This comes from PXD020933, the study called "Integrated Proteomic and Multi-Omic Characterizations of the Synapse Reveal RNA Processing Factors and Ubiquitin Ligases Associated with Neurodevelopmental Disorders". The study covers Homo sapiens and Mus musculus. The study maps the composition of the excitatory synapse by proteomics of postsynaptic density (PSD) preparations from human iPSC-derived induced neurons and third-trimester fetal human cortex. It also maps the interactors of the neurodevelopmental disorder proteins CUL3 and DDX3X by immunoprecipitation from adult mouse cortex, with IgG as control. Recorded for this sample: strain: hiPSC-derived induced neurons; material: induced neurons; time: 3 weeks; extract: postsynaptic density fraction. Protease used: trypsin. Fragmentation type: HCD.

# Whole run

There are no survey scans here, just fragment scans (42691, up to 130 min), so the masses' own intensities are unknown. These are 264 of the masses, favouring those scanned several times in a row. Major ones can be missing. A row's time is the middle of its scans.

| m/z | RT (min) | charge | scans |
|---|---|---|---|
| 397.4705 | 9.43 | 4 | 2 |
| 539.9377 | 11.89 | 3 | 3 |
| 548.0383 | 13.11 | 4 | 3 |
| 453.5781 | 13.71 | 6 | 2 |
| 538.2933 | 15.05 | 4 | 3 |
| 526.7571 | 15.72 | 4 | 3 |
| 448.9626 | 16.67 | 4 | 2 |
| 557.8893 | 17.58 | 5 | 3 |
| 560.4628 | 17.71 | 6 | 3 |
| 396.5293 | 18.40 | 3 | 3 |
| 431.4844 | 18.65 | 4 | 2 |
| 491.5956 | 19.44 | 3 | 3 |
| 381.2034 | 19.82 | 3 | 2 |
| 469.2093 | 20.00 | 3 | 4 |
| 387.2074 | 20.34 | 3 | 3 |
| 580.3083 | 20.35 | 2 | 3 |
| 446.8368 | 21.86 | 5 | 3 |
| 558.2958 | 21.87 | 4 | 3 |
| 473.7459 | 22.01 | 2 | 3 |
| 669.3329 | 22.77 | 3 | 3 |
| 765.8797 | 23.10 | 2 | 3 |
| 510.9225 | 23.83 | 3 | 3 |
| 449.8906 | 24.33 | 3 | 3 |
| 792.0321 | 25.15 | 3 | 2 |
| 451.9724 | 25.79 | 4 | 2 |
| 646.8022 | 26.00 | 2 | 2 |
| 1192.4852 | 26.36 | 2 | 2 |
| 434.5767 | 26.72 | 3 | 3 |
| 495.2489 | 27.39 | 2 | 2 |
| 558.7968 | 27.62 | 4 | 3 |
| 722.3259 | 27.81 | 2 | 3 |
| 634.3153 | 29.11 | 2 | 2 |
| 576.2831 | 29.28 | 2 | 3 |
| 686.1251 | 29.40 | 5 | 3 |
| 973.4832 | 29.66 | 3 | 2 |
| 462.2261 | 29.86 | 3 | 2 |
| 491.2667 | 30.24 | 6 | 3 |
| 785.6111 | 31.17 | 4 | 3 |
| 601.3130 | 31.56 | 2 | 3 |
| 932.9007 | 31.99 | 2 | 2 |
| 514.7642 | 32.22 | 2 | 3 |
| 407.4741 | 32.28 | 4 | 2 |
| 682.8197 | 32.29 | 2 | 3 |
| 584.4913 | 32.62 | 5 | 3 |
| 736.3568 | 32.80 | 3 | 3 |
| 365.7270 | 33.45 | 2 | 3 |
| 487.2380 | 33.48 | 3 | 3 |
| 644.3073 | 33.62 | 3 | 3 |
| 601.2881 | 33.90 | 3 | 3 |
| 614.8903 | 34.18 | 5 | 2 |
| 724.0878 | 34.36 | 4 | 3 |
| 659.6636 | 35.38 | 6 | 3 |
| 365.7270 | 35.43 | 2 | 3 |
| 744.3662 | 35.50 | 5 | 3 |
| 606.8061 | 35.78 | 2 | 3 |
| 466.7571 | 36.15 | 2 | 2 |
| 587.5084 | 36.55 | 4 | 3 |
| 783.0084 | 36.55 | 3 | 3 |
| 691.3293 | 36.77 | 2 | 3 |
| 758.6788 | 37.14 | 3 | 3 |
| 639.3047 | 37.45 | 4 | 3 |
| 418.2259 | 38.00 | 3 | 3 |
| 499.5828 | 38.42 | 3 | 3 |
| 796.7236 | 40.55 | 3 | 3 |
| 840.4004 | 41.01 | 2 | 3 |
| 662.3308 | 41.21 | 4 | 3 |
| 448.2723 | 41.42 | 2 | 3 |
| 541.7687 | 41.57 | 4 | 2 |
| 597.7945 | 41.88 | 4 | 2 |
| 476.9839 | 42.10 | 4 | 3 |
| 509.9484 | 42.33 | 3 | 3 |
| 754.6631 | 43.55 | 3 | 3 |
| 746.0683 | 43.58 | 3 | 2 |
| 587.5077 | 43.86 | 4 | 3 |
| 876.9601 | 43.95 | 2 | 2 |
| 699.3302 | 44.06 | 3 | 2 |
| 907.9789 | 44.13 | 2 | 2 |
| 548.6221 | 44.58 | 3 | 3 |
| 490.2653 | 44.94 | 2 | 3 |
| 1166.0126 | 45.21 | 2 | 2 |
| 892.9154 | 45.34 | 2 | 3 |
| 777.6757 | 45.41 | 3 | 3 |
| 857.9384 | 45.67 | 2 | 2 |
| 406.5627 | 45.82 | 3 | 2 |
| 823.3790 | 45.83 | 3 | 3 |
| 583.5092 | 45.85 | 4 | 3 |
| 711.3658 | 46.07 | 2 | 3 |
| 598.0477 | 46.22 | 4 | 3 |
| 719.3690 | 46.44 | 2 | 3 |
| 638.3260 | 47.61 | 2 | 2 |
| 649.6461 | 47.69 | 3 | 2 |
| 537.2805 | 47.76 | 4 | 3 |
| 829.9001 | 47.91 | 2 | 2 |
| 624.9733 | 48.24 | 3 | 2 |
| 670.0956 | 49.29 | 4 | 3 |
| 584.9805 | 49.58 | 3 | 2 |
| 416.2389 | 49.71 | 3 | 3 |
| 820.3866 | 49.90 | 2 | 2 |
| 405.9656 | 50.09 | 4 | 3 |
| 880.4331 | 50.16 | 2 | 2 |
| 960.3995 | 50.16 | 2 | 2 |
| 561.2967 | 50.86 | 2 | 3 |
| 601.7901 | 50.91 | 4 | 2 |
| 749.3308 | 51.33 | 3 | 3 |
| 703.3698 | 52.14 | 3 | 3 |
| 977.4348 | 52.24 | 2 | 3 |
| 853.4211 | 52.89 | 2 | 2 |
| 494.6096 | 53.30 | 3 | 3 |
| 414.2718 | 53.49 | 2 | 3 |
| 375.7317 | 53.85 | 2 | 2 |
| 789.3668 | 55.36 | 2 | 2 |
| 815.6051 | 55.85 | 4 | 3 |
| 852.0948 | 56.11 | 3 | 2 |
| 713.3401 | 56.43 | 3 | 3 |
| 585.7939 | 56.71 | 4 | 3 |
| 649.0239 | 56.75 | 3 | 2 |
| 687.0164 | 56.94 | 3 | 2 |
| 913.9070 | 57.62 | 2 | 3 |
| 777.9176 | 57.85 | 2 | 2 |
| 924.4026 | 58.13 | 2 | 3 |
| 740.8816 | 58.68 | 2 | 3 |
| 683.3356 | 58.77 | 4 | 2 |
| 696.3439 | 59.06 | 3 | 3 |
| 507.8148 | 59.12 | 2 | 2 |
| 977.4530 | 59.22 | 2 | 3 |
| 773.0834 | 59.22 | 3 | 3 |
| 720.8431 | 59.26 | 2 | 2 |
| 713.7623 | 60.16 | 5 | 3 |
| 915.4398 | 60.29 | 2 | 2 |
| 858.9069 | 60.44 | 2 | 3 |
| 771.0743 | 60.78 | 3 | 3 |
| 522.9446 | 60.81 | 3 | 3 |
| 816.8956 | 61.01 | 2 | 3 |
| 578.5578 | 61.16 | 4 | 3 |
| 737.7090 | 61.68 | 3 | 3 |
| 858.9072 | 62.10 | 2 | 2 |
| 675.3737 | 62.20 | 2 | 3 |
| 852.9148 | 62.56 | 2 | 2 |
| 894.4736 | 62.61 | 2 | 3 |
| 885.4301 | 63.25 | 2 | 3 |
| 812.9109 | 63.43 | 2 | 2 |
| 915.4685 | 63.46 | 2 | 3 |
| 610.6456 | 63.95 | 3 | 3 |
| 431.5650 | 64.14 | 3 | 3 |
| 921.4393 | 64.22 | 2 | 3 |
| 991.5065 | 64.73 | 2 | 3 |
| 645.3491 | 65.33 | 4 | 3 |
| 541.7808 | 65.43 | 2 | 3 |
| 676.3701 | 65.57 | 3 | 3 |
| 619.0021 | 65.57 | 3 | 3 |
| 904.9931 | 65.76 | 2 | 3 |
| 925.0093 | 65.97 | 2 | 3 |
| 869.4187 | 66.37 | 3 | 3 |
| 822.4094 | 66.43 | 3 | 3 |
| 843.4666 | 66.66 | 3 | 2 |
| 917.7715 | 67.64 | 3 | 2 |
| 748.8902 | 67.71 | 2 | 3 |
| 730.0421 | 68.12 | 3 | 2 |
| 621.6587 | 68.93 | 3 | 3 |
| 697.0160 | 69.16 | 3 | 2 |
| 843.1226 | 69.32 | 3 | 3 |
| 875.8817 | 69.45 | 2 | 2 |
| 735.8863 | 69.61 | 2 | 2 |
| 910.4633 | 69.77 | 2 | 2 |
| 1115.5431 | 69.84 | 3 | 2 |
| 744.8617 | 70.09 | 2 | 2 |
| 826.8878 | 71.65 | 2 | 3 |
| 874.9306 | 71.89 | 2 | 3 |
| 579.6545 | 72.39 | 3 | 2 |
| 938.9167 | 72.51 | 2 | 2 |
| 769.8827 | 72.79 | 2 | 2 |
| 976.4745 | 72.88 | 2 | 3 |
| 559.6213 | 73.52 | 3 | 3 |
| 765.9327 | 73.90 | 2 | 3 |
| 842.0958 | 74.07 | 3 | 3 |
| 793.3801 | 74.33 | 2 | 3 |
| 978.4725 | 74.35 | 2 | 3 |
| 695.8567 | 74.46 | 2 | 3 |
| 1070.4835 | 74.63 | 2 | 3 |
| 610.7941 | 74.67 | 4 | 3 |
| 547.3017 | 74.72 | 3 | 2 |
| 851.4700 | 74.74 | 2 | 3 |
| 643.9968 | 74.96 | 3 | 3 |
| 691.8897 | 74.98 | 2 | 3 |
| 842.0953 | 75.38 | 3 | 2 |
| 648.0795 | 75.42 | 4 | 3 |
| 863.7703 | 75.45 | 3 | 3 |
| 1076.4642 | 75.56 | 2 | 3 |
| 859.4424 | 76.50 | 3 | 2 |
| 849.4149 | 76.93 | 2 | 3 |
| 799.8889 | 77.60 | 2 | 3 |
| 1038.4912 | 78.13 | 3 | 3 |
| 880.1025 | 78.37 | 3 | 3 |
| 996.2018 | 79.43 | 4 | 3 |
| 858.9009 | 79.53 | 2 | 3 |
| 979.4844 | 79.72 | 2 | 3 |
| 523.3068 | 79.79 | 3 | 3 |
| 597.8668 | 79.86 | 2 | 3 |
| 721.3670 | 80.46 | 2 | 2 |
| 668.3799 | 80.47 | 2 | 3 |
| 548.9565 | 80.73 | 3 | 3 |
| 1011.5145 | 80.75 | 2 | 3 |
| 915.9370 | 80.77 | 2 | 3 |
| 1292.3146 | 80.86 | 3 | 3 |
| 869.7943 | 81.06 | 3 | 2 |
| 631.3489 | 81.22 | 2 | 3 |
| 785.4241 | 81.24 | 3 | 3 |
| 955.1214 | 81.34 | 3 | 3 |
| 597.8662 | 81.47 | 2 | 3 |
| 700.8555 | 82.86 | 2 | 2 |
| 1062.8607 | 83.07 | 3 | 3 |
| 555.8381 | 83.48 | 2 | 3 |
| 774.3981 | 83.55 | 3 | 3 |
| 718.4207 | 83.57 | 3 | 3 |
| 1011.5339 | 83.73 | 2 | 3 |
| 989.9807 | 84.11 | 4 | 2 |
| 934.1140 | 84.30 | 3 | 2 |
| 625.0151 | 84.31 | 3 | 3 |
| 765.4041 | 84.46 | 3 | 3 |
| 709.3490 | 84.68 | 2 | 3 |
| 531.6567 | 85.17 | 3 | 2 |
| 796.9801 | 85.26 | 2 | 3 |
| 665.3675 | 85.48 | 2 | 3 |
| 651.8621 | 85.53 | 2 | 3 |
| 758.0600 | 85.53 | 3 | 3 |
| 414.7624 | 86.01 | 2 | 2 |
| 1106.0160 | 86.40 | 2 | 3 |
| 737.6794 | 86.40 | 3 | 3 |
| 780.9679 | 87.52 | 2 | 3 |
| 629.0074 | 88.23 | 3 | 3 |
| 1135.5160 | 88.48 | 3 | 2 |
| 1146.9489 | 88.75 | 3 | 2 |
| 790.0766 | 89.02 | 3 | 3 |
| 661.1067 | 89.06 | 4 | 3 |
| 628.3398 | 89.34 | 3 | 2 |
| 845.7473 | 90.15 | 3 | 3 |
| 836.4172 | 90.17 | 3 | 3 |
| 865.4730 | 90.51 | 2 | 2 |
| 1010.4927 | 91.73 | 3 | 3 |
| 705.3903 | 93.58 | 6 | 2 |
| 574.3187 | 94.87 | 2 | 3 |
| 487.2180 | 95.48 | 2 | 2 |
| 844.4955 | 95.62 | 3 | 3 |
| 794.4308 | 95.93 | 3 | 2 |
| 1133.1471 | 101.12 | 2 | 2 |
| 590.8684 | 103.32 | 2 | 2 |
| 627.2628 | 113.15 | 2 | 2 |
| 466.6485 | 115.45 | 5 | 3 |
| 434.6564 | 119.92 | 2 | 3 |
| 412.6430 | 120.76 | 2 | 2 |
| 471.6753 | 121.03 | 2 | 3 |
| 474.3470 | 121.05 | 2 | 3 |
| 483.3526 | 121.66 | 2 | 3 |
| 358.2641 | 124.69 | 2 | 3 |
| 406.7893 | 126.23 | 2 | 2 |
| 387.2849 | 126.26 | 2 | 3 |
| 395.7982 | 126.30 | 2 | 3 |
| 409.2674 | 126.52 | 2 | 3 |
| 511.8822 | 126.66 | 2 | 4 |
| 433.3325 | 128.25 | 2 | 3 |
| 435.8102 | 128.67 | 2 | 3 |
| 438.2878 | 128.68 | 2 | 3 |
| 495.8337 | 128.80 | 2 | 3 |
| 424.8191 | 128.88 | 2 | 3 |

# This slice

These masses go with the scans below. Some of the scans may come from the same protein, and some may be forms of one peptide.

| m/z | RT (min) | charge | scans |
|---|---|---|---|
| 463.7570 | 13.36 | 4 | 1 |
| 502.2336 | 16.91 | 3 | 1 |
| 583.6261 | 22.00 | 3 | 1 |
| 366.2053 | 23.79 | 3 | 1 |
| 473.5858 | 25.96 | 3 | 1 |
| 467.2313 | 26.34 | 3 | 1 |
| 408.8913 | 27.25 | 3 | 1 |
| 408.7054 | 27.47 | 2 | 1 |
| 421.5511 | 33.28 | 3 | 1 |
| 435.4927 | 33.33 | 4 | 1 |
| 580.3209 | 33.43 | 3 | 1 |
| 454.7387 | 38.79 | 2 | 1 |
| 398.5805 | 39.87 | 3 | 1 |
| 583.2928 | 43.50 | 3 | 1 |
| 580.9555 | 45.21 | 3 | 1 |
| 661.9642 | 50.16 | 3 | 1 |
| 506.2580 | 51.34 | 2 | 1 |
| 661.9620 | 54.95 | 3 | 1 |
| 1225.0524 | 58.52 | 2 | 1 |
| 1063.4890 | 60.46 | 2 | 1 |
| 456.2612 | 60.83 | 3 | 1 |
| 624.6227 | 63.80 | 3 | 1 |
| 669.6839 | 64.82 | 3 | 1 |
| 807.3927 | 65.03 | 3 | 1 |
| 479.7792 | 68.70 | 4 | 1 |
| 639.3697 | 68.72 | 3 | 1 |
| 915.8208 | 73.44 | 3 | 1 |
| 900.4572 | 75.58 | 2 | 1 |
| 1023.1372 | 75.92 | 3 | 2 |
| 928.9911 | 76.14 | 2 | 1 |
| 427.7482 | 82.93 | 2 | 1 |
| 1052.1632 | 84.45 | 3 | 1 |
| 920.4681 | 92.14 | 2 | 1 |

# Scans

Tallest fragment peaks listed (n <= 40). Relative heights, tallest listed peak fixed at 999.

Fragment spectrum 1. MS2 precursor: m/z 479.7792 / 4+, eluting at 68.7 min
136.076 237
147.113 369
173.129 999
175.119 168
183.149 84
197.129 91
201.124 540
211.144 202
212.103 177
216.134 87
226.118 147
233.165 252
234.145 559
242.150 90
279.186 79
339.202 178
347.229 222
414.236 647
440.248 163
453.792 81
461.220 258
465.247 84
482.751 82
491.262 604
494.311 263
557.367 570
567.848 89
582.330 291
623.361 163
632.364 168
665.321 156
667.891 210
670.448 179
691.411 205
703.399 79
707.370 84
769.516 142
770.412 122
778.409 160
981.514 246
Fragment ions:
y1 +K 147.11
y2 +S 234.15
y3 +I 347.23
y5 +PL 557.37
y5^2 279.19
y6 +I 670.45
y7 +V 769.52
y8^2 +H 453.79
y10^2 +ID 567.85
y11^2 +E 632.36
y12^2 +A 667.89
y13^2 +A 703.40
b4 414.24
b6 +PA 582.33
y11-H2O^2 623.36
b2-H2O 226.12
b3-H2O 339.20
a2 216.13
int IS-CO 173.13
int IP-CO 183.15
int IS 201.12
int IP 211.14
int IDHV 465.25
Peptide call: DKLGPAAEIDHVIPLISK
ID confidence: 0.99
Source protein: Kalirin (KALRN, O60229)

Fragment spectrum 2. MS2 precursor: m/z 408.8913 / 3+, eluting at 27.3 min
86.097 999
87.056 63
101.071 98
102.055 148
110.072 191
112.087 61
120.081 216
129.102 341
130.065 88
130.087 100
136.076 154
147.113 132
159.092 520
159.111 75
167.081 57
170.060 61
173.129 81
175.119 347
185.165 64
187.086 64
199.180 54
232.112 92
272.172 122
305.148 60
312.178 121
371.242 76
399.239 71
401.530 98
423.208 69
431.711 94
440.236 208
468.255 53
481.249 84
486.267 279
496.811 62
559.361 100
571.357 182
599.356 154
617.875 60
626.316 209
Fragment ions:
y1 +R 175.12
y2 +H 312.18
y3 +Q 440.24
y4 +W 626.32
b3 +RLE 399.24
b4 +S 486.27
b5 +I 599.36
y3-NH3 423.21
y4-NH3^2 305.15
b4-H2O 468.26
a3 371.24
a5 571.36
imm(L/I) 86.10
imm(Q) 101.07
imm(E) 102.06
imm(H) 110.07
imm(R-NH3) 112.09
imm(W) 159.09
Peptide call: RLESIWQHR
ID confidence: 0.99
Source protein: Kalirin (KALRN, O60229)

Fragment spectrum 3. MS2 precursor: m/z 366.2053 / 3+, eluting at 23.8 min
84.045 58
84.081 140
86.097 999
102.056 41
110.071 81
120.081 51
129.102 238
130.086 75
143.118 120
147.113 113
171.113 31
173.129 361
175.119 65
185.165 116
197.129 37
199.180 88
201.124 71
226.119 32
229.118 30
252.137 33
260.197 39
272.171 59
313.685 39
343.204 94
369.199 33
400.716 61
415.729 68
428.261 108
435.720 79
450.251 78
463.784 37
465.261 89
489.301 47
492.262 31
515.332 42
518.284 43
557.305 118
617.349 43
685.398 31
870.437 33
Fragment ions:
y1 +K 147.11
y2 +L 260.20
y4 +TQ 489.30
y5^2 +H 313.69
y7 +DE 870.44
y7^2 435.72
y8^2 +I 492.26
y1-H2O 129.10
y1-NH3 130.09
y6-H2O^2 369.20
a2 199.18
int ID-CO 201.12
int ID 229.12
imm(E-H2O) 84.05
imm(K-NH3) 84.08
imm(L/I) 86.10
imm(E) 102.06
imm(H) 110.07
Peptide call: LIDEHTQLK
ID confidence: 0.99
Source protein: Kalirin (KALRN, O60229)

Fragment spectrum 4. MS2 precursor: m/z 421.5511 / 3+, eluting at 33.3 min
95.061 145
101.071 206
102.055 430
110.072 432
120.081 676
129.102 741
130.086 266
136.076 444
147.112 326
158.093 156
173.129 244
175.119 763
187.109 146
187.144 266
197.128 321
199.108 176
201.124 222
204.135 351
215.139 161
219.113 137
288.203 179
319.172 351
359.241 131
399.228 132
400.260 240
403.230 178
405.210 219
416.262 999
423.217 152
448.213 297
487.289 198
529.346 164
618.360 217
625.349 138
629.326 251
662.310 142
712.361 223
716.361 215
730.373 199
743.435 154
Fragment ions:
y1 +R 175.12
y3 +GS 319.17
y4 +E 448.21
y6 +DV 662.31
b3 +KEF 405.21
b6 +PVD 716.36
y1-NH3 158.09
imm(E) 102.06
imm(F) 120.08
Peptide call: KEFPVDVEGSR
ID confidence: 0.99
Source protein: Kalirin (KALRN, O60229)

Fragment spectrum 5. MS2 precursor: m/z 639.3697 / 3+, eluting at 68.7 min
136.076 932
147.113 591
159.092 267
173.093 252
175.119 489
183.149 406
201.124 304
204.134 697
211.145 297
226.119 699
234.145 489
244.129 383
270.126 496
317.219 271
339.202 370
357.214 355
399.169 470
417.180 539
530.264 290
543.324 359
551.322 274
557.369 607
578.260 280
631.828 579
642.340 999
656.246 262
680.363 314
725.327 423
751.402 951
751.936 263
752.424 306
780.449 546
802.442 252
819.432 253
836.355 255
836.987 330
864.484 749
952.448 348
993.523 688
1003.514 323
Same neutral mass as scan 1, at another charge and at about the same time. Shared peaks include that scan's y1, y2 and y5.
Fragment ions:
y1 +K 147.11
y2 +S 234.15
y5 +PLI 557.37
y14^2 751.94
y15^2 +G 780.45
y16^2 +L 836.99
b2 +DK 244.13
b3 +L 357.21
b13^2 680.36
b2-H2O 226.12
b3-H2O 339.20
Peptide call: DKLGPAAEIDHVIPLISK
ID confidence: 0.90
Source protein: Kalirin (KALRN, O60229)

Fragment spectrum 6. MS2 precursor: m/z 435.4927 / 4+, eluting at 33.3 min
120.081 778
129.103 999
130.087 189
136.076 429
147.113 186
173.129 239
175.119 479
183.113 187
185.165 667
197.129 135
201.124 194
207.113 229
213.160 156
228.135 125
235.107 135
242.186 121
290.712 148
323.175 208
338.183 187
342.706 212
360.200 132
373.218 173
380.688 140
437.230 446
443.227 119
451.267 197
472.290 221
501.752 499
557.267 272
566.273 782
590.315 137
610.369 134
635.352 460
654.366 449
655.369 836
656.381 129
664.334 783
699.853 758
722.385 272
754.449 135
Fragment ions:
y1 +R 175.12
y3 +GQ 360.20
y5^2 +RE 323.18
y6^2 +D 380.69
y7^2 +L 437.23
y8^2 +E 501.75
y9^2 +E 566.27
y11^2 +PV 664.33
y11^3 443.23
y12^2 +A 699.85
b2 +VL 213.16
y9-H2O^2 557.27
a2 185.17
int PV 197.13
int LK 242.19
Peptide call: VLKAPVEELDREGQR
ID confidence: 0.99
Source protein: Kalirin (KALRN, O60229)

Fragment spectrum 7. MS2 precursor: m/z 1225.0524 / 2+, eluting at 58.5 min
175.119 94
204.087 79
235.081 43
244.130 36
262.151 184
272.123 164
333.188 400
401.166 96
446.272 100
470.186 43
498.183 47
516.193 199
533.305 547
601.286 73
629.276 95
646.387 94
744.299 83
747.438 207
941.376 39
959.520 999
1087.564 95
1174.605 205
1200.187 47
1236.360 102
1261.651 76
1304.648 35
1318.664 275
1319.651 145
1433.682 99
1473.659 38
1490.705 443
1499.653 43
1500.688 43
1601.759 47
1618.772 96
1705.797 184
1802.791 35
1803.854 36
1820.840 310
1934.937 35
Fragment ions:
y1 +R 175.12
y2 +S 262.15
y3 +A 333.19
y4 +I 446.27
y5 +S 533.31
y6 +I 646.39
y7 +T 747.44
y9 +PD 959.52
y10 +Q 1087.56
y11 +S 1174.61
y13 +GS 1318.66
y14 +D 1433.68
y15 +G 1490.71
y16 +Q 1618.77
y17 +S 1705.80
b3 +DGV 272.12
b4 +E 401.17
b5 +D 516.19
b6 +I 629.28
b7 +D 744.30
b5-H2O 498.18
b9-H2O 941.38
a3 244.13
a6 601.29
Peptide call: DGVEDIDSQGDGSSQPDTISIASR
ID confidence: 0.99
Source protein: Kalirin (KALRN, O60229)

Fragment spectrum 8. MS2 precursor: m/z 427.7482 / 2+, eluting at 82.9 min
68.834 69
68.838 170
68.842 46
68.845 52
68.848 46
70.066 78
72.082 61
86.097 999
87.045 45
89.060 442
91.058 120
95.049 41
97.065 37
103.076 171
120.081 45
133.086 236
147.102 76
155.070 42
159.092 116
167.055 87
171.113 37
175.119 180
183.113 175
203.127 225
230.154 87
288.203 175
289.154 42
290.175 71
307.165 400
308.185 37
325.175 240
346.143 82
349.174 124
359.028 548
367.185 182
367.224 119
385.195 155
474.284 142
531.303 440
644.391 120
Fragment ions:
y1 +R 175.12
y2 +I 288.20
y3 +W 474.28
y4 +G 531.30
y5 +L 644.39
b3-NH3 307.17
a2 183.11
int LG 171.11
imm(V) 72.08
imm(L/I) 86.10
imm(W) 159.09
Peptide call: [Gln->pyro-Glu]-QVLGWIR
ID confidence: 0.99
Source protein: Kalirin (KALRN, O60229) (or a close relative)

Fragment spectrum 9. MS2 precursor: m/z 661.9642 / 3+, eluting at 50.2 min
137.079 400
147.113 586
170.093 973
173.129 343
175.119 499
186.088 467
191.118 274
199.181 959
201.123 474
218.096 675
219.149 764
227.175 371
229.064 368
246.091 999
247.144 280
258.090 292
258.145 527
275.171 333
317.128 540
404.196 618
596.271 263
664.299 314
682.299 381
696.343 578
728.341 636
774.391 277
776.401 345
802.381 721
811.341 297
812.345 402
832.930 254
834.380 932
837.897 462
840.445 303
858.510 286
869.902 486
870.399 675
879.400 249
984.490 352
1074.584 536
Fragment ions:
y1 +K 147.11
y2 +Q 275.17
y11^2 728.34
y13^2 +PD 834.38
y14^2 +A 869.90
b2 +NM 246.09
b3 +A 317.13
y2-NH3 258.15
y7-CH4SO 879.40
y11-CH4SO^2 696.34
y13-CH4SO^2 802.38
y14-CH4SO^2 837.90
b2-NH3 229.06
a2 218.10
y14^2 M+1 870.40
Peptide call: NMAPDLRQDFNMM[Oxidation]EQK
ID confidence: 0.45
Also possible: NMAPDLRQDFNM[Oxidation]MEQK [0.45]
Source protein: Alpha-adducin (ADD1, P35611)

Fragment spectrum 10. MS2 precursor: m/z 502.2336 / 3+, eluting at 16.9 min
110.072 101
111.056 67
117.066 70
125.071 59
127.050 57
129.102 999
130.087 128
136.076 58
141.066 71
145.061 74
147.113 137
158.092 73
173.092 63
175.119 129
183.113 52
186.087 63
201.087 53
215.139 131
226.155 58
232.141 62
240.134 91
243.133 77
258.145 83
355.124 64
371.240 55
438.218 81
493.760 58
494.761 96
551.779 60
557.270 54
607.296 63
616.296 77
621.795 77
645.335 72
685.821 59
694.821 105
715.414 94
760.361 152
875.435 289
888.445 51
Fragment ions:
y1 +K 147.11
y7 875.44
y7^2 438.22
y8^2 +L 494.76
y9^2 +N 551.78
y10^2 +E 616.30
b2 +GS 145.06
y1-H2O 129.10
y1-NH3 130.09
y2-NH3 258.15
y10-H2O^2 607.30
b2-H2O 127.05
a2 117.07
Peptide call: GSEENLDEAREQK
ID confidence: 0.99
Source protein: Alpha-adducin (ADD1, P35611)

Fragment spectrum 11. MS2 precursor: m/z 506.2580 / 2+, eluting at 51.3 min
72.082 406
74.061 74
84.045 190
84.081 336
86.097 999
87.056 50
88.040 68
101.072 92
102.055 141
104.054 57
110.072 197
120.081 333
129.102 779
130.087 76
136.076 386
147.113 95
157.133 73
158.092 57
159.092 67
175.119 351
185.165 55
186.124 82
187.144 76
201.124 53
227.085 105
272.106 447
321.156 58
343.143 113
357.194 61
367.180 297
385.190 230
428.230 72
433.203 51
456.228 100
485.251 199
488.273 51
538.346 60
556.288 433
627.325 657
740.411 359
Fragment ions:
y1 +R 175.12
y3 +FY 485.25
y4 +A 556.29
y5 +A 627.33
y6 +L 740.41
b2 +C[Pyro-carbamidomethyl]K 272.11
b3 +L 385.19
b4 +A 456.23
y1-NH3 158.09
y2-NH3 321.16
b3-H2O 367.18
a3 357.19
a4 428.23
imm(K-NH3) 84.08
imm(L/I) 86.10
imm(F) 120.08
imm(Y) 136.08
Peptide call: C[Pyro-carbamidomethyl]KLAAFYR
ID confidence: 0.75
Source protein: Alpha-adducin (ADD1, P35611), if the peptide is right

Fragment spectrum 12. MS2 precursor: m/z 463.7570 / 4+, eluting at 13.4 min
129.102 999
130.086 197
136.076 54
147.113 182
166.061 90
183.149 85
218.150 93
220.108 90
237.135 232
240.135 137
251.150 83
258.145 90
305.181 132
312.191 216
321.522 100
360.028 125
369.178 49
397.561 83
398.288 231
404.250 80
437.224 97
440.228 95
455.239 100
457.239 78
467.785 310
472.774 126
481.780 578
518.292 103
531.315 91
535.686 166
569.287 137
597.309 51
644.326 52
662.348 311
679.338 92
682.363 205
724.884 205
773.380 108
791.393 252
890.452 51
Fragment ions:
y1 +K 147.11
y2 +A 218.15
y3 +S 305.18
y4 +V 404.25
y6 +GG 518.29
y8 +GS 662.35
y9 +E 791.39
y10 +V 890.45
y15^2 679.34
b3 +RIK 398.29
b9^2 481.78
b9^3 321.52
b10^2 +V 531.32
b11^3 +E 397.56
b15^2 724.88
y1-H2O 129.10
y1-NH3 130.09
y9-H2O 773.38
y10-NH3^2 437.22
b9-H2O^2 472.77
int HV 237.14
int PAA 240.14
int VSA 258.15
Peptide call: RIKPAATSHVEGSGGVSAK
ID confidence: 0.99
Source protein: Zinc finger protein 512 (ZNF512, Q96ME7)

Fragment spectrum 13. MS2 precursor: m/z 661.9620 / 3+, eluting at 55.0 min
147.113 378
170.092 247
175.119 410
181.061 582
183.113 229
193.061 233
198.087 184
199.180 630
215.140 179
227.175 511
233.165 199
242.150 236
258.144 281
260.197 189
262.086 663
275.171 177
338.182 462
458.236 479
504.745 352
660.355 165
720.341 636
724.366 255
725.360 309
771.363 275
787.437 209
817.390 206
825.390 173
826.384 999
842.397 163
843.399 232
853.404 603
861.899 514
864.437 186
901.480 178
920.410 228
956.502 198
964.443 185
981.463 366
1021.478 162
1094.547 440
Fragment ions:
y1 +K 147.11
y2 +Q 275.17
y11^2 720.34
y13^2 +PD 826.38
y14^2 +A 861.90
b2 +NM[Oxidation] 262.09
y2-NH3 258.14
b2-CH4SO 198.09
int PDLRQD 725.36
Peptide call: NM[Oxidation]APDLRQDFNMMEQK
ID confidence: 0.90
Source protein: Alpha-adducin (ADD1, P35611)

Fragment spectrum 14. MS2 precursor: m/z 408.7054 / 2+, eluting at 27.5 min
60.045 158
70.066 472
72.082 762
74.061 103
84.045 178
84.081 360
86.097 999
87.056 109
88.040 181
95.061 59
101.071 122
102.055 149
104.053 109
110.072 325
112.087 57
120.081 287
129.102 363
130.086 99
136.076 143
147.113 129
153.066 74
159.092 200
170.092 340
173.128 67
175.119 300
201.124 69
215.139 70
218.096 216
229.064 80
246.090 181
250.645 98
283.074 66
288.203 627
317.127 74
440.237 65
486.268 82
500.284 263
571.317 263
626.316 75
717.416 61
Fragment ions:
y1 +R 175.12
y2 +L 288.20
y4 +PD 500.28
y4^2 250.65
y5 +A 571.32
b2 +NM 246.09
b3 +A 317.13
b2-NH3 229.06
a1 87.06
a2 218.10
imm(P) 70.07
imm(L/I) 86.10
imm(D) 88.04
imm(M) 104.05
imm(R-NH3) 112.09
Peptide call: NMAPDLR
ID confidence: 0.98
Source protein: Alpha-adducin (ADD1, P35611)

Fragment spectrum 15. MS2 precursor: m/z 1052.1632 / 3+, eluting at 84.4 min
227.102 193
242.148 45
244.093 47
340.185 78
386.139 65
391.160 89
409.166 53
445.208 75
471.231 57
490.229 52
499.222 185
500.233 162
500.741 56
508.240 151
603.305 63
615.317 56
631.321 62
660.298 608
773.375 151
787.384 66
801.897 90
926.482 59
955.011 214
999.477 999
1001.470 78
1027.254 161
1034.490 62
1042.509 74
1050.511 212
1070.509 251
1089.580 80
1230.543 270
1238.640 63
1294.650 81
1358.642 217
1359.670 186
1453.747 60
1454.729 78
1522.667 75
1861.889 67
Fragment ions:
y6 660.30
y7 +L 773.38
y9 +PE 999.48
y9^2 500.23
y10 +A 1070.51
y11 +C[Carbamidomethyl] 1230.54
b4 409.17
b5 +V 508.24
b13 1294.65
b3-H2O 244.09
b4-H2O 391.16
b5-H2O 490.23
int PE 227.10
int PEL 340.19
int PSPY 445.21
int PSPYVA 615.32
Peptide call: SSSFVPSPYVATAPELYGAC[Carbamidomethyl]APELPGESDR
ID confidence: 0.90
Source protein: RB1-inducible coiled-coil protein 1 (RB1CC1, Q8TDY2)

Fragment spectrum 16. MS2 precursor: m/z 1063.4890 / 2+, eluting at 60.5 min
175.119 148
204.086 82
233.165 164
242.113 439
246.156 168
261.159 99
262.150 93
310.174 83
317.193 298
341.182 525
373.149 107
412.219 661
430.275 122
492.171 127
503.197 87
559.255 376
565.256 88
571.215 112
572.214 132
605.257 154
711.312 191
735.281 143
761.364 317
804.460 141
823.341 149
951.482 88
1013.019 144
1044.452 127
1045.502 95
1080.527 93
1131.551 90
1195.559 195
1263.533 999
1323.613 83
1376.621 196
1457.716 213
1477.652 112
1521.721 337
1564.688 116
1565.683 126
Fragment ions:
y1 +R 175.12
y2 +A 246.16
y3 +A 317.19
y4 +L 430.28
y8 804.46
y9 +M[Oxidation] 951.48
y10 +E 1080.53
y11 +D 1195.56
y12 +Q 1323.61
y14 +PT 1521.72
y14^2 761.36
b2 +IF 261.16
b5 +DND 605.26
y14-CH4SO 1457.72
a2 233.17
int FDND 492.17
Peptide call: IFDNDPTQDEM[Oxidation]SSSLLAAR
ID confidence: 0.99
Source protein: Kalirin (KALRN, O60229)

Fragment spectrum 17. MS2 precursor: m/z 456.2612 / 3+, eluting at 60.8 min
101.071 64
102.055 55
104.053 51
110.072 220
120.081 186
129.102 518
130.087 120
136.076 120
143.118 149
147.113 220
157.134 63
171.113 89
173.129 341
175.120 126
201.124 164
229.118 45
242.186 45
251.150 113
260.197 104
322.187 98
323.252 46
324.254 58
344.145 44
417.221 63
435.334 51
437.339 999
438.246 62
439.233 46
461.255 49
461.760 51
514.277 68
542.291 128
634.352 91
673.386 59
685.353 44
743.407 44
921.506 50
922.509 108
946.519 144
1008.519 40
Fragment ions:
y1 +K 147.11
y2 +L 260.20
y7 946.52
y8^2 +H 542.29
y10^2 +AL 634.35
b2 +VA 171.11
y1-H2O 129.10
y1-NH3 130.09
y2-H2O 242.19
y6-NH3 743.41
a2 143.12
int ALH 322.19
imm(Q) 101.07
imm(M) 104.05
imm(H) 110.07
Peptide call: VALHWQQLMLK
ID confidence: 0.99
Source protein: Kalirin (KALRN, O60229)

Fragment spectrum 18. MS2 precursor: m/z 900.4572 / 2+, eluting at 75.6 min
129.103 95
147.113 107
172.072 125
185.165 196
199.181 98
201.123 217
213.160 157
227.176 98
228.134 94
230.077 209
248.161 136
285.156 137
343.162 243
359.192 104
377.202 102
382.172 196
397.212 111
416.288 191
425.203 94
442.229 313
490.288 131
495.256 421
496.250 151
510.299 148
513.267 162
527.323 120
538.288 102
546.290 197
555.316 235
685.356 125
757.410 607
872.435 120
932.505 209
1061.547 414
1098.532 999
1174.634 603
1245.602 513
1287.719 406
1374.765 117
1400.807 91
Fragment ions:
y1 +K 147.11
y4 +GLV 416.29
y7 +PED 757.41
y8 +D 872.44
y10 +PE 1098.53
y11 +F 1245.60
b2 +LV 213.16
b4 +DN 442.23
b5 +I 555.32
y1-H2O 129.10
b4-NH3 425.20
b5-NH3 538.29
b6-NH3 685.36
a2 185.17
int NI 228.13
int DN 230.08
int DNI 343.16
Peptide call: LVDNIFPEDPEDGLVK
ID confidence: 0.99
Source protein: Protein EFR3 homolog B (EFR3B, Q9Y2G0)
Likely interfering peptide: EVGNLLLENSQLLETK, 2+, precursor 900.49. Ions: y2 248.16, y3 377.20, y4 490.29, b5 513.27, y8 932.51, y9 1061.55, y10 1174.63, y11 1287.72, y12 1400.81

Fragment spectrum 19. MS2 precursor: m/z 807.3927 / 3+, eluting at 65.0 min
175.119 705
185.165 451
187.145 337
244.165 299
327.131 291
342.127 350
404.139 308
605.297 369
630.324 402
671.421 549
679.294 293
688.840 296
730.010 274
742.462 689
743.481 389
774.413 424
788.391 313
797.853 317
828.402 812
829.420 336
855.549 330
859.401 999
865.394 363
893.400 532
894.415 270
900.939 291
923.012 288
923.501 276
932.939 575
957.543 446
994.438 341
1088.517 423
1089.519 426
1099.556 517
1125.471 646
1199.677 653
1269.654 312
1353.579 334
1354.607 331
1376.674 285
Fragment ions:
y12 1376.67
y12^2 688.84
y15^2 +PED 859.40
y16^2 +F 932.94
y16-CH4SO^2 900.94
a2 185.17
Peptide call: LVDN[Deamidated]IFPEDPEDGLVKTNM[Oxidation]EK
ID confidence: 0.35
Also possible: LVDNIFPEDPEDGLVKTNM[Oxidation]EK via the M+1 peak [0.25]
Source protein: Protein EFR3 homolog B (EFR3B, Q9Y2G0), if the peptide is right

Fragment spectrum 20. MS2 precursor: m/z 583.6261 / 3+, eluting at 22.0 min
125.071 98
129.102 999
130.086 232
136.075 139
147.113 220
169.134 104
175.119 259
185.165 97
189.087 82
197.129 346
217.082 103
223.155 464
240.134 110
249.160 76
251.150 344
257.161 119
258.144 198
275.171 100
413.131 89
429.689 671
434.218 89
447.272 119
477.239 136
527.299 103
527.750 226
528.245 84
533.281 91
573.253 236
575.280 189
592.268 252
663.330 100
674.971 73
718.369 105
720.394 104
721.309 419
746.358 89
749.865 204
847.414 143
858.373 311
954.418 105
Fragment ions:
y1 +K 147.11
y2 +Q 275.17
y6 718.37
y7 +E 847.41
y12^2 749.87
b2 +HI 251.15
b4 +YL 527.30
y1-H2O 129.10
y1-NH3 130.09
y2-H2O 257.16
y2-NH3 258.14
a2 223.16
imm(Y) 136.08
Peptide call: HIYLSC[Carbamidomethyl]KEETNVQK
ID confidence: 0.90
Source protein: Protein EFR3 homolog B (EFR3B, Q9Y2G0)

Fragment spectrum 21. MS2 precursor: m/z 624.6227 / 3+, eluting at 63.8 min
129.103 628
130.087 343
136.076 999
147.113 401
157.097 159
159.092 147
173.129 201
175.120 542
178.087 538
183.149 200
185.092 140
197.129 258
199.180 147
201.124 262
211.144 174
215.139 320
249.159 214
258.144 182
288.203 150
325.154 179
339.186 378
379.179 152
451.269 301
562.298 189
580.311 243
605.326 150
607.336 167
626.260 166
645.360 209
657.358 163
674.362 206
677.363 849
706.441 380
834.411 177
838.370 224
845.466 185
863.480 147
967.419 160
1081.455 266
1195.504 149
Fragment ions:
y1 +R 175.12
y2 +L 288.20
y3 +Y 451.27
y4 +E 580.31
y5 +P 677.36
y5^2 339.19
b6 838.37
b7 +E 967.42
b8 +N 1081.46
b9 +N 1195.50
y4-H2O 562.30
a1 178.09
a2 325.15
imm(Y) 136.08
Peptide call: [Acetyl]-YFDRVDENNPEYLR
ID confidence: 0.80
Source protein: Alpha-adducin (ADD1, P35611), if the peptide is right

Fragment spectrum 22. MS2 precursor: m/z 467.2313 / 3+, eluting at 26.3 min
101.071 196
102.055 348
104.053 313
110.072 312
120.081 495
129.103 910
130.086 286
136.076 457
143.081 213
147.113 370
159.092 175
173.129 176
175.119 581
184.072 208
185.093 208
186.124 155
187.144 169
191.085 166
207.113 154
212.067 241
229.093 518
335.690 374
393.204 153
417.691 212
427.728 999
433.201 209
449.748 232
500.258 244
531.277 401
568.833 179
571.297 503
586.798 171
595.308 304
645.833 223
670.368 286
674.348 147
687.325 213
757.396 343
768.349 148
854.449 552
Fragment ions:
y1 +R 175.12
y4 +SHT 500.26
y5 +A 571.30
y6 +V 670.37
y7 +S 757.40
y8 +P 854.45
y8^2 427.73
b2 +NN 229.09
b2-NH3 212.07
int PS 185.09
imm(M) 104.05
imm(H) 110.07
Peptide call: NNVSMPSVASHTR
ID confidence: 0.99
Source protein: Kalirin (KALRN, O60229)

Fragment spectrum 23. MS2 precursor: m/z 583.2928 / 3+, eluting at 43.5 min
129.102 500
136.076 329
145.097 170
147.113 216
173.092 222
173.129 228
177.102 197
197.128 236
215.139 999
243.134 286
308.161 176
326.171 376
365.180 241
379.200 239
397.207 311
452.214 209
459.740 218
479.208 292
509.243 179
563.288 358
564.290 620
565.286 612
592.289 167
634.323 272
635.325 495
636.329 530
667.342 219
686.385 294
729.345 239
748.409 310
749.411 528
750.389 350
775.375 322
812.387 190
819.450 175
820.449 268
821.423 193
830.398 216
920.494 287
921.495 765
Fragment ions:
y1 +K 147.11
y3 +AM[Oxidation] 365.18
y4 +S 452.21
y8 750.39
y9 +A 821.42
y10^2 +P 459.74
y13^2 +IHT 635.33
b4 479.21
b5 +I 592.29
b6 +H 729.35
b7 +T 830.40
y1-H2O 129.10
y8-CH4SO 686.39
b7-H2O 812.39
Peptide call: C[Pyro-carbamidomethyl]VVHIHTPAGAAVSAM[Oxidation]K
ID confidence: 0.70
Source protein: Alpha-adducin (ADD1, P35611), if the peptide is right

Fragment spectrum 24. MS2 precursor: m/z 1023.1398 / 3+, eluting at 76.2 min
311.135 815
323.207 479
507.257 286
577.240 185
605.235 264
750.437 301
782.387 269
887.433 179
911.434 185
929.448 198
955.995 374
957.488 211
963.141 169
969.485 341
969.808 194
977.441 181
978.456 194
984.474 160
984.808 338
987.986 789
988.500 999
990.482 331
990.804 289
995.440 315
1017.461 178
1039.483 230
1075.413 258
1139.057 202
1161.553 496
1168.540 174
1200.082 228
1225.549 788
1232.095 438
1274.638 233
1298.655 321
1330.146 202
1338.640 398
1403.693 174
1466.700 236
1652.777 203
Fragment ions:
y6 782.39
y7 +E 911.43
y8 +Q 1039.48
y9 +E 1168.54
y10 +G 1225.55
y11 +I 1338.64
y12 +Q 1466.70
y13 +W 1652.78
y16^2 +PPK 987.99
y20^2 1139.06
y22^2 +GE 1232.10
y24^2 +PV 1330.15
b6 605.24
y10-CH4SO 1161.55
y11-CH4SO 1274.64
y16-CH4SO^2 956.00
y22-CH4SO^2 1200.08
b4-H3PO4 311.14
b6-H3PO4 507.26
b12-H3PO4 995.44
b12-H2O 1075.41
a6 577.24
precursor-H3PO4^3 990.48
precursor-NH3^3 1017.46
int PPK 323.21
int PPKWQI 750.44
Peptide call: SPGS[Phospho]PVGEGTGSPPKWQIGEQEFEALM[Oxidation]R
ID confidence: 0.55
Also possible: S[Phospho]PGSPVGEGTGSPPKWQIGEQEFEALM[Oxidation]R [0.35]
Source protein: Alpha-adducin (ADD1, P35611)

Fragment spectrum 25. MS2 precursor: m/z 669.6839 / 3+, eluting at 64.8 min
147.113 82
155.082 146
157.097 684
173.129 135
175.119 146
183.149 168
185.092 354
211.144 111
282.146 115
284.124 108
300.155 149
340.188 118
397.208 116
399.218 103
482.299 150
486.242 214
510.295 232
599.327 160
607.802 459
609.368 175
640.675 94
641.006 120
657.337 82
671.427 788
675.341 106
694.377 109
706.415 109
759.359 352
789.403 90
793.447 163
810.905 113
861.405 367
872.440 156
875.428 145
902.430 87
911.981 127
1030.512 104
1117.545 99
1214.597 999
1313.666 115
Fragment ions:
y1 +R 175.12
y4 +SHS 486.24
y5 +I 599.33
y6 +C[Carbamidomethyl] 759.36
y7 +L 872.44
y9 +SA 1030.51
y10 +S 1117.55
y11 +P 1214.60
y11^2 607.80
y12 +V 1313.67
y12^2 657.34
y17^2 911.98
y18^3 +P 640.68
b2 +SP 185.09
b3 +P 282.15
b7 694.38
b8 +V 793.45
a2 157.10
int PL-CO 183.15
int PL 211.14
int LEG 300.16
int PLE 340.19
int PLEG 397.21
int PLEGL 510.30
y18^3 M+1 641.01
Peptide call: SPPLEGLVPSSALC[Carbamidomethyl]ISHSR
ID confidence: 0.99
Source protein: Kalirin (KALRN, O60229)

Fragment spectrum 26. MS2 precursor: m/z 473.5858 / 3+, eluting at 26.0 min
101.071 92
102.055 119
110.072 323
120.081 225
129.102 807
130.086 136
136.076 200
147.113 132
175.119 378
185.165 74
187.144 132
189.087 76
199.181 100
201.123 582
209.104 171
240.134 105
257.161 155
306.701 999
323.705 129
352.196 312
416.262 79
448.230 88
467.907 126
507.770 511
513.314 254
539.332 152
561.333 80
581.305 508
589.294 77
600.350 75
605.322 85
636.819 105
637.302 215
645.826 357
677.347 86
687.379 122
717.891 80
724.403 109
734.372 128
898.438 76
Fragment ions:
y1 +R 175.12
y6^2 352.20
y9^2 +PVD 507.77
y10^2 +F 581.31
y11^2 +E 645.83
y11-H2O^2 636.82
b2-H2O 240.13
precursor-NH3^3 467.91
imm(E) 102.06
imm(F) 120.08
Peptide call: KEFPVDVEGSRR
ID confidence: 0.90
Source protein: Kalirin (KALRN, O60229)

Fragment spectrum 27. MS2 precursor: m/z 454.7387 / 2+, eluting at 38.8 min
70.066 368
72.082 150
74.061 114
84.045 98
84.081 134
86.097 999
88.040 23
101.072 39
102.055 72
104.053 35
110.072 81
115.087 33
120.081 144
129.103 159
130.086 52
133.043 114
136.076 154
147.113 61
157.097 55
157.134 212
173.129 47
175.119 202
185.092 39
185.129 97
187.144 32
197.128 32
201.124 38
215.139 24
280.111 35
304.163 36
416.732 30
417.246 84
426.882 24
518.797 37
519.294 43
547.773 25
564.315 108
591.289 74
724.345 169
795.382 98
Fragment ions:
y1 +R 175.12
y2 +E 304.16
y3 +I 417.25
y4 +F 564.32
y5 +C[Carbamidomethyl] 724.35
y6 +A 795.38
b2 +LA 185.13
a2 157.13
imm(E-H2O) 84.05
imm(L/I) 86.10
imm(E) 102.06
imm(F) 120.08
imm(C(cam)) 133.04
Peptide call: LAC[Carbamidomethyl]FIER
ID confidence: 0.99
Source protein: Kalirin (KALRN, O60229)

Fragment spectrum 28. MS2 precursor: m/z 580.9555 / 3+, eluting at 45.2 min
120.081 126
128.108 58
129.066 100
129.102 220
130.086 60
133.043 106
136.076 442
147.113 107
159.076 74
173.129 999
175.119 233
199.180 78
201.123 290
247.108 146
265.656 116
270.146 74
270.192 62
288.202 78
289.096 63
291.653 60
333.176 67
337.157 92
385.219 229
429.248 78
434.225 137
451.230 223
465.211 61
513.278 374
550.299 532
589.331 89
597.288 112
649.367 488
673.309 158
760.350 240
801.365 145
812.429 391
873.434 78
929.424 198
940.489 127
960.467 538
Fragment ions:
y1 +R 175.12
y3 +FE 451.23
y4 +V 550.30
y5 +V 649.37
y6 +Y 812.43
y7 +Q 940.49
b2 +RL 270.19
b3 +D 385.22
b4 +Q 513.28
b5 +C[Carbamidomethyl] 673.31
b5^2 337.16
b6 +Q 801.37
b7 +Q 929.42
int QC[Carbamidomethyl] 289.10
imm(F) 120.08
imm(C(cam)) 133.04
imm(Y) 136.08
Peptide call: RLDQC[Carbamidomethyl]QQYVVFER
ID confidence: 0.99
Source protein: Kalirin (KALRN, O60229) (or a close relative)
Likely interfering peptide: SISLYYTGEK, 2+, precursor 580.80. Ions: y1 147.11, b2 201.12, y3 333.18, y4 434.23, y5 597.29, y6 760.35, y7 873.43, y8 960.47

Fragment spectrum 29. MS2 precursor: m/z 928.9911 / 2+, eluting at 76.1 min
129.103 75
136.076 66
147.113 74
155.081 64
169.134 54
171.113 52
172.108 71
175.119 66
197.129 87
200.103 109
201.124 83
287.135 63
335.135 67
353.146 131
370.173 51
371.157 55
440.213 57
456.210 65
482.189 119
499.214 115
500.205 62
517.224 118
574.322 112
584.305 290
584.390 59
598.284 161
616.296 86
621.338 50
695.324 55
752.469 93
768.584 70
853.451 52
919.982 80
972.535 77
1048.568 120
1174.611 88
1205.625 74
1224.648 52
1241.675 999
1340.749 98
Fragment ions:
y1 +K 147.11
y5 574.32
y9 972.54
y12 +PTA 1241.68
y12^2 621.34
y13 +V 1340.75
b2 +QA 200.10
b3 +S 287.14
b5 +TE 517.22
b6 +V 616.30
y1-H2O 129.10
y12-NH3 1224.65
b4-H2O 370.17
b4-NH3 371.16
b5-H2O 499.21
b5-NH3 500.21
b6-H2O 598.28
a2 172.11
precursor-H2O^2 919.98
int VP-CO 169.13
int VP 197.13
int PTAAD 456.21
Peptide call: QASTEVPTAADLVNAIEK
ID confidence: 0.90
Source protein: Kalirin (KALRN, O60229)

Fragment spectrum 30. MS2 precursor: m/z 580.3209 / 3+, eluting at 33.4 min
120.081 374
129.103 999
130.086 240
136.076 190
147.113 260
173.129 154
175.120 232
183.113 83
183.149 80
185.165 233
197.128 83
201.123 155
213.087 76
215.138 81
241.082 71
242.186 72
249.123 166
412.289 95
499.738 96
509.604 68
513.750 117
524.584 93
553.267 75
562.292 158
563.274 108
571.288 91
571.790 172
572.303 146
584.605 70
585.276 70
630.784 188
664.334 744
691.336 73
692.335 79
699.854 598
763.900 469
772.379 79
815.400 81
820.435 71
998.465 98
The same neutral mass as scan 6, at another charge and at about the same time. Shared peaks include that scan's y1, y11^2 and y12^2.
Fragment ions:
y1 +R 175.12
y11^2 664.33
y12^2 +A 699.85
y13^2 +K 763.90
y13^3 509.60
y14^2 +L 820.44
b4 412.29
y12-NH3^2 691.34
a2 185.17
Peptide call: VLKAPVEELDREGQR
ID confidence: 0.90
Source protein: Kalirin (KALRN, O60229)

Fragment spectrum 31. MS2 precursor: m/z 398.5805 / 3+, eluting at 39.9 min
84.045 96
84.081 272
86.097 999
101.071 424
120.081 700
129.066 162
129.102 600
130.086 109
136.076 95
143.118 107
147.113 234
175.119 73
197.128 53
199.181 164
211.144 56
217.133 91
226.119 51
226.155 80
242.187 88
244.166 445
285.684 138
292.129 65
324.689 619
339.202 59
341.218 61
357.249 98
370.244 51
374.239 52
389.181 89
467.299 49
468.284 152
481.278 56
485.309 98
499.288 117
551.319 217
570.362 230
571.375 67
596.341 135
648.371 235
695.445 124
Fragment ions:
y1 +K 147.11
y2 +P 244.17
y3 +L 357.25
y4 +Q 485.31
y6 +PL 695.45
b2 +GA 129.07
b4 +LK 370.24
b5 +E 499.29
b6 +P 596.34
y1-H2O 129.10
y1-NH3 130.09
y2-H2O 226.16
y4-H2O 467.30
y4-NH3 468.28
b5-H2O 481.28
a2 101.07
int PL 211.14
int LK 242.19
int PLQ 339.20
imm(E-H2O) 84.05
imm(K-NH3) 84.08
imm(L/I) 86.10
Peptide call: GALKEPLQLPK
ID confidence: 0.50
Also possible: GALKEPIQLPK [0.50]
Source protein: Kalirin (KALRN, O60229)

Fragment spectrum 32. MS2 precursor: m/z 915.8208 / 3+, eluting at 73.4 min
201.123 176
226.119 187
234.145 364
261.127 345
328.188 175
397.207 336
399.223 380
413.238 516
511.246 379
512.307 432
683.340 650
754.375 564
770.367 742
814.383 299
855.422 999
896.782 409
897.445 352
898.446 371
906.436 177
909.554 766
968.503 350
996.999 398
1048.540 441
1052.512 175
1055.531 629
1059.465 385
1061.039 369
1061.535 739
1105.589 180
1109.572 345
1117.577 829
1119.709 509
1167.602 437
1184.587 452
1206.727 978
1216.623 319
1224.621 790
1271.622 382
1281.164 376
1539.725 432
Fragment ions:
y2 +SK 234.15
y3 +Y 397.21
y4 +N 511.25
y6 +TA 683.34
y7 +A 754.38
y8 +T 855.42
y9 +L 968.50
y10 +S 1055.53
y11 +E 1184.59
y12 +S 1271.62
y15 +PGN 1539.73
y15^2 770.37
y19^2 997.00
y20^2 +Q 1061.04
y21^2 +L 1117.58
y23^2 +DV 1224.62
y24^2 +L 1281.16
b4 413.24
b5 +V 512.31
b8 +LQR 909.55
b10 +PL 1119.71
b11 +S 1206.73
y20-NH3^2 1052.51
b22-NH3^2 1109.57
int LS 201.12
int LDV 328.19
y20^2 M+1 1061.54
Peptide call: ALLDVLQRPLSPGNSESLTATANYSK
ID confidence: 0.99
Source protein: Kalirin (KALRN, O60229)

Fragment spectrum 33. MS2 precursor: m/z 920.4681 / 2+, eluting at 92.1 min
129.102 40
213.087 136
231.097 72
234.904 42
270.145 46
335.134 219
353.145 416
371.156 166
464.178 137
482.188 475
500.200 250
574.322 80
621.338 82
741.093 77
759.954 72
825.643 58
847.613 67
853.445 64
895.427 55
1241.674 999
Against scan 29, the neutral mass is about 17.05 Da lighter. Shared peaks include that scan's y5, y12 and y12^2.
Fragment ions:
y5 574.32
y12 1241.67
y12^2 621.34
b4 371.16
b5 +E 500.20
y1-H2O 129.10
b4-H2O 353.15
b5-H2O 482.19
int TE-H2O 213.09
int TE 231.10
int PTA 270.15
Peptide call: [Gln->pyro-Glu]-QASTEVPTAADLVNAIEK
ID confidence: 0.60
Source protein: Kalirin (KALRN, O60229), if the peptide is right

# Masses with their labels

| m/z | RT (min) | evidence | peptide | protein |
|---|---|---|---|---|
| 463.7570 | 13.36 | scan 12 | RIKPAATSHVEGSGGVSAK | ZNF512 |
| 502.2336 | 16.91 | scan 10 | GSEENLDEAREQK | ADD1 |
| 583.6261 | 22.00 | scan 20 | HIYLSC[Carbamidomethyl]KEETNVQK | EFR3B |
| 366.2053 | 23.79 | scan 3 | LIDEHTQLK | KALRN |
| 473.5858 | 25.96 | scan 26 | KEFPVDVEGSRR | KALRN |
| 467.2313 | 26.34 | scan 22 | NNVSMPSVASHTR | KALRN |
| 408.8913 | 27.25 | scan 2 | RLESIWQHR | KALRN |
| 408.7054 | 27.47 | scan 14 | NMAPDLR | ADD1 |
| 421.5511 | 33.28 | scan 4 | KEFPVDVEGSR | KALRN |
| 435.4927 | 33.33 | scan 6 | VLKAPVEELDREGQR | KALRN |
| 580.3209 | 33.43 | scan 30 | VLKAPVEELDREGQR | KALRN |
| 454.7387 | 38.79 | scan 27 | LAC[Carbamidomethyl]FIER | KALRN |
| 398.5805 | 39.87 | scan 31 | GALKEPLQLPK (I or L uncertain) | KALRN |
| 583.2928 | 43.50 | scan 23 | C[Pyro-carbamidomethyl]VVHIHTPAGAAVSAM[Oxidation]K (uncertain) | ADD1, if the peptide is right |
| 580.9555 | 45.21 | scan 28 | RLDQC[Carbamidomethyl]QQYVVFER | KALRN (or a close relative) |
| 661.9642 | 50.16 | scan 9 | NMAPDLRQDFNMM[Oxidation]EQK (site uncertain) | ADD1 |
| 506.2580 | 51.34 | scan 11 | C[Pyro-carbamidomethyl]KLAAFYR (uncertain) | ADD1, if the peptide is right |
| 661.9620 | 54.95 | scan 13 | NM[Oxidation]APDLRQDFNMMEQK | ADD1 |
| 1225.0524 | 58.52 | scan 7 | DGVEDIDSQGDGSSQPDTISIASR | KALRN |
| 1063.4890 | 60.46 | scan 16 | IFDNDPTQDEM[Oxidation]SSSLLAAR | KALRN |
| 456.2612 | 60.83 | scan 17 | VALHWQQLMLK | KALRN |
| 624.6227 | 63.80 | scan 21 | [Acetyl]-YFDRVDENNPEYLR (uncertain) | ADD1, if the peptide is right |
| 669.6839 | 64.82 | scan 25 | SPPLEGLVPSSALC[Carbamidomethyl]ISHSR | KALRN |
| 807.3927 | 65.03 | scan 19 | LVDN[Deamidated]IFPEDPEDGLVKTNM[Oxidation]EK (only a guess) | EFR3B, if the peptide is right |
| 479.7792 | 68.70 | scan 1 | DKLGPAAEIDHVIPLISK | KALRN |
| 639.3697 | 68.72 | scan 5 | DKLGPAAEIDHVIPLISK | KALRN |
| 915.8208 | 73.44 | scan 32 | ALLDVLQRPLSPGNSESLTATANYSK | KALRN |
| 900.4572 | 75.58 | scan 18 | LVDNIFPEDPEDGLVK | EFR3B |
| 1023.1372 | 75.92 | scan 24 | SPGS[Phospho]PVGEGTGSPPKWQIGEQEFEALM[Oxidation]R (site uncertain) | ADD1 |
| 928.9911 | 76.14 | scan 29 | QASTEVPTAADLVNAIEK | KALRN |
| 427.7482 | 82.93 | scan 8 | [Gln->pyro-Glu]-QVLGWIR | KALRN (or a close relative) |
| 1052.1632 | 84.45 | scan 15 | SSSFVPSPYVATAPELYGAC[Carbamidomethyl]APELPGESDR | RB1CC1 |
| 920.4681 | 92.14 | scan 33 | [Gln->pyro-Glu]-QASTEVPTAADLVNAIEK (uncertain) | KALRN, if the peptide is right |

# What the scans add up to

- Scans 1, 2, 3, 4, 5, 6, 7, 8, 16, 17, 22, 25, 26, 27, 28, 29, 30, 31 and 32: 17 peptides of Kalirin (KALRN, O60229). These scans cover residues 214-234, 237-251, 477-502, 520-528, 901-907, 984-994, 1037-1054, 1083-1095, 1125-1137, 1588-1598, 1610-1633, 1694-1712, 1845-1881 and 2955-2961 of its 2986 residues. 2 of the peptides could also come from a close relative. Scan 33 may belong here too.
- Scans 9, 10, 13, 14 and 24: 4 peptides of Alpha-adducin (ADD1, P35611). These scans cover residues 40-55, 355-382 and 585-597 of its 737 residues. Scans 11, 21 and 23 may belong here too.
- Scans 18 and 20: 2 peptides of Protein EFR3 homolog B (EFR3B, Q9Y2G0). These scans cover residues 18-33 and 528-541 of its 817 residues. Scan 19 may belong here too.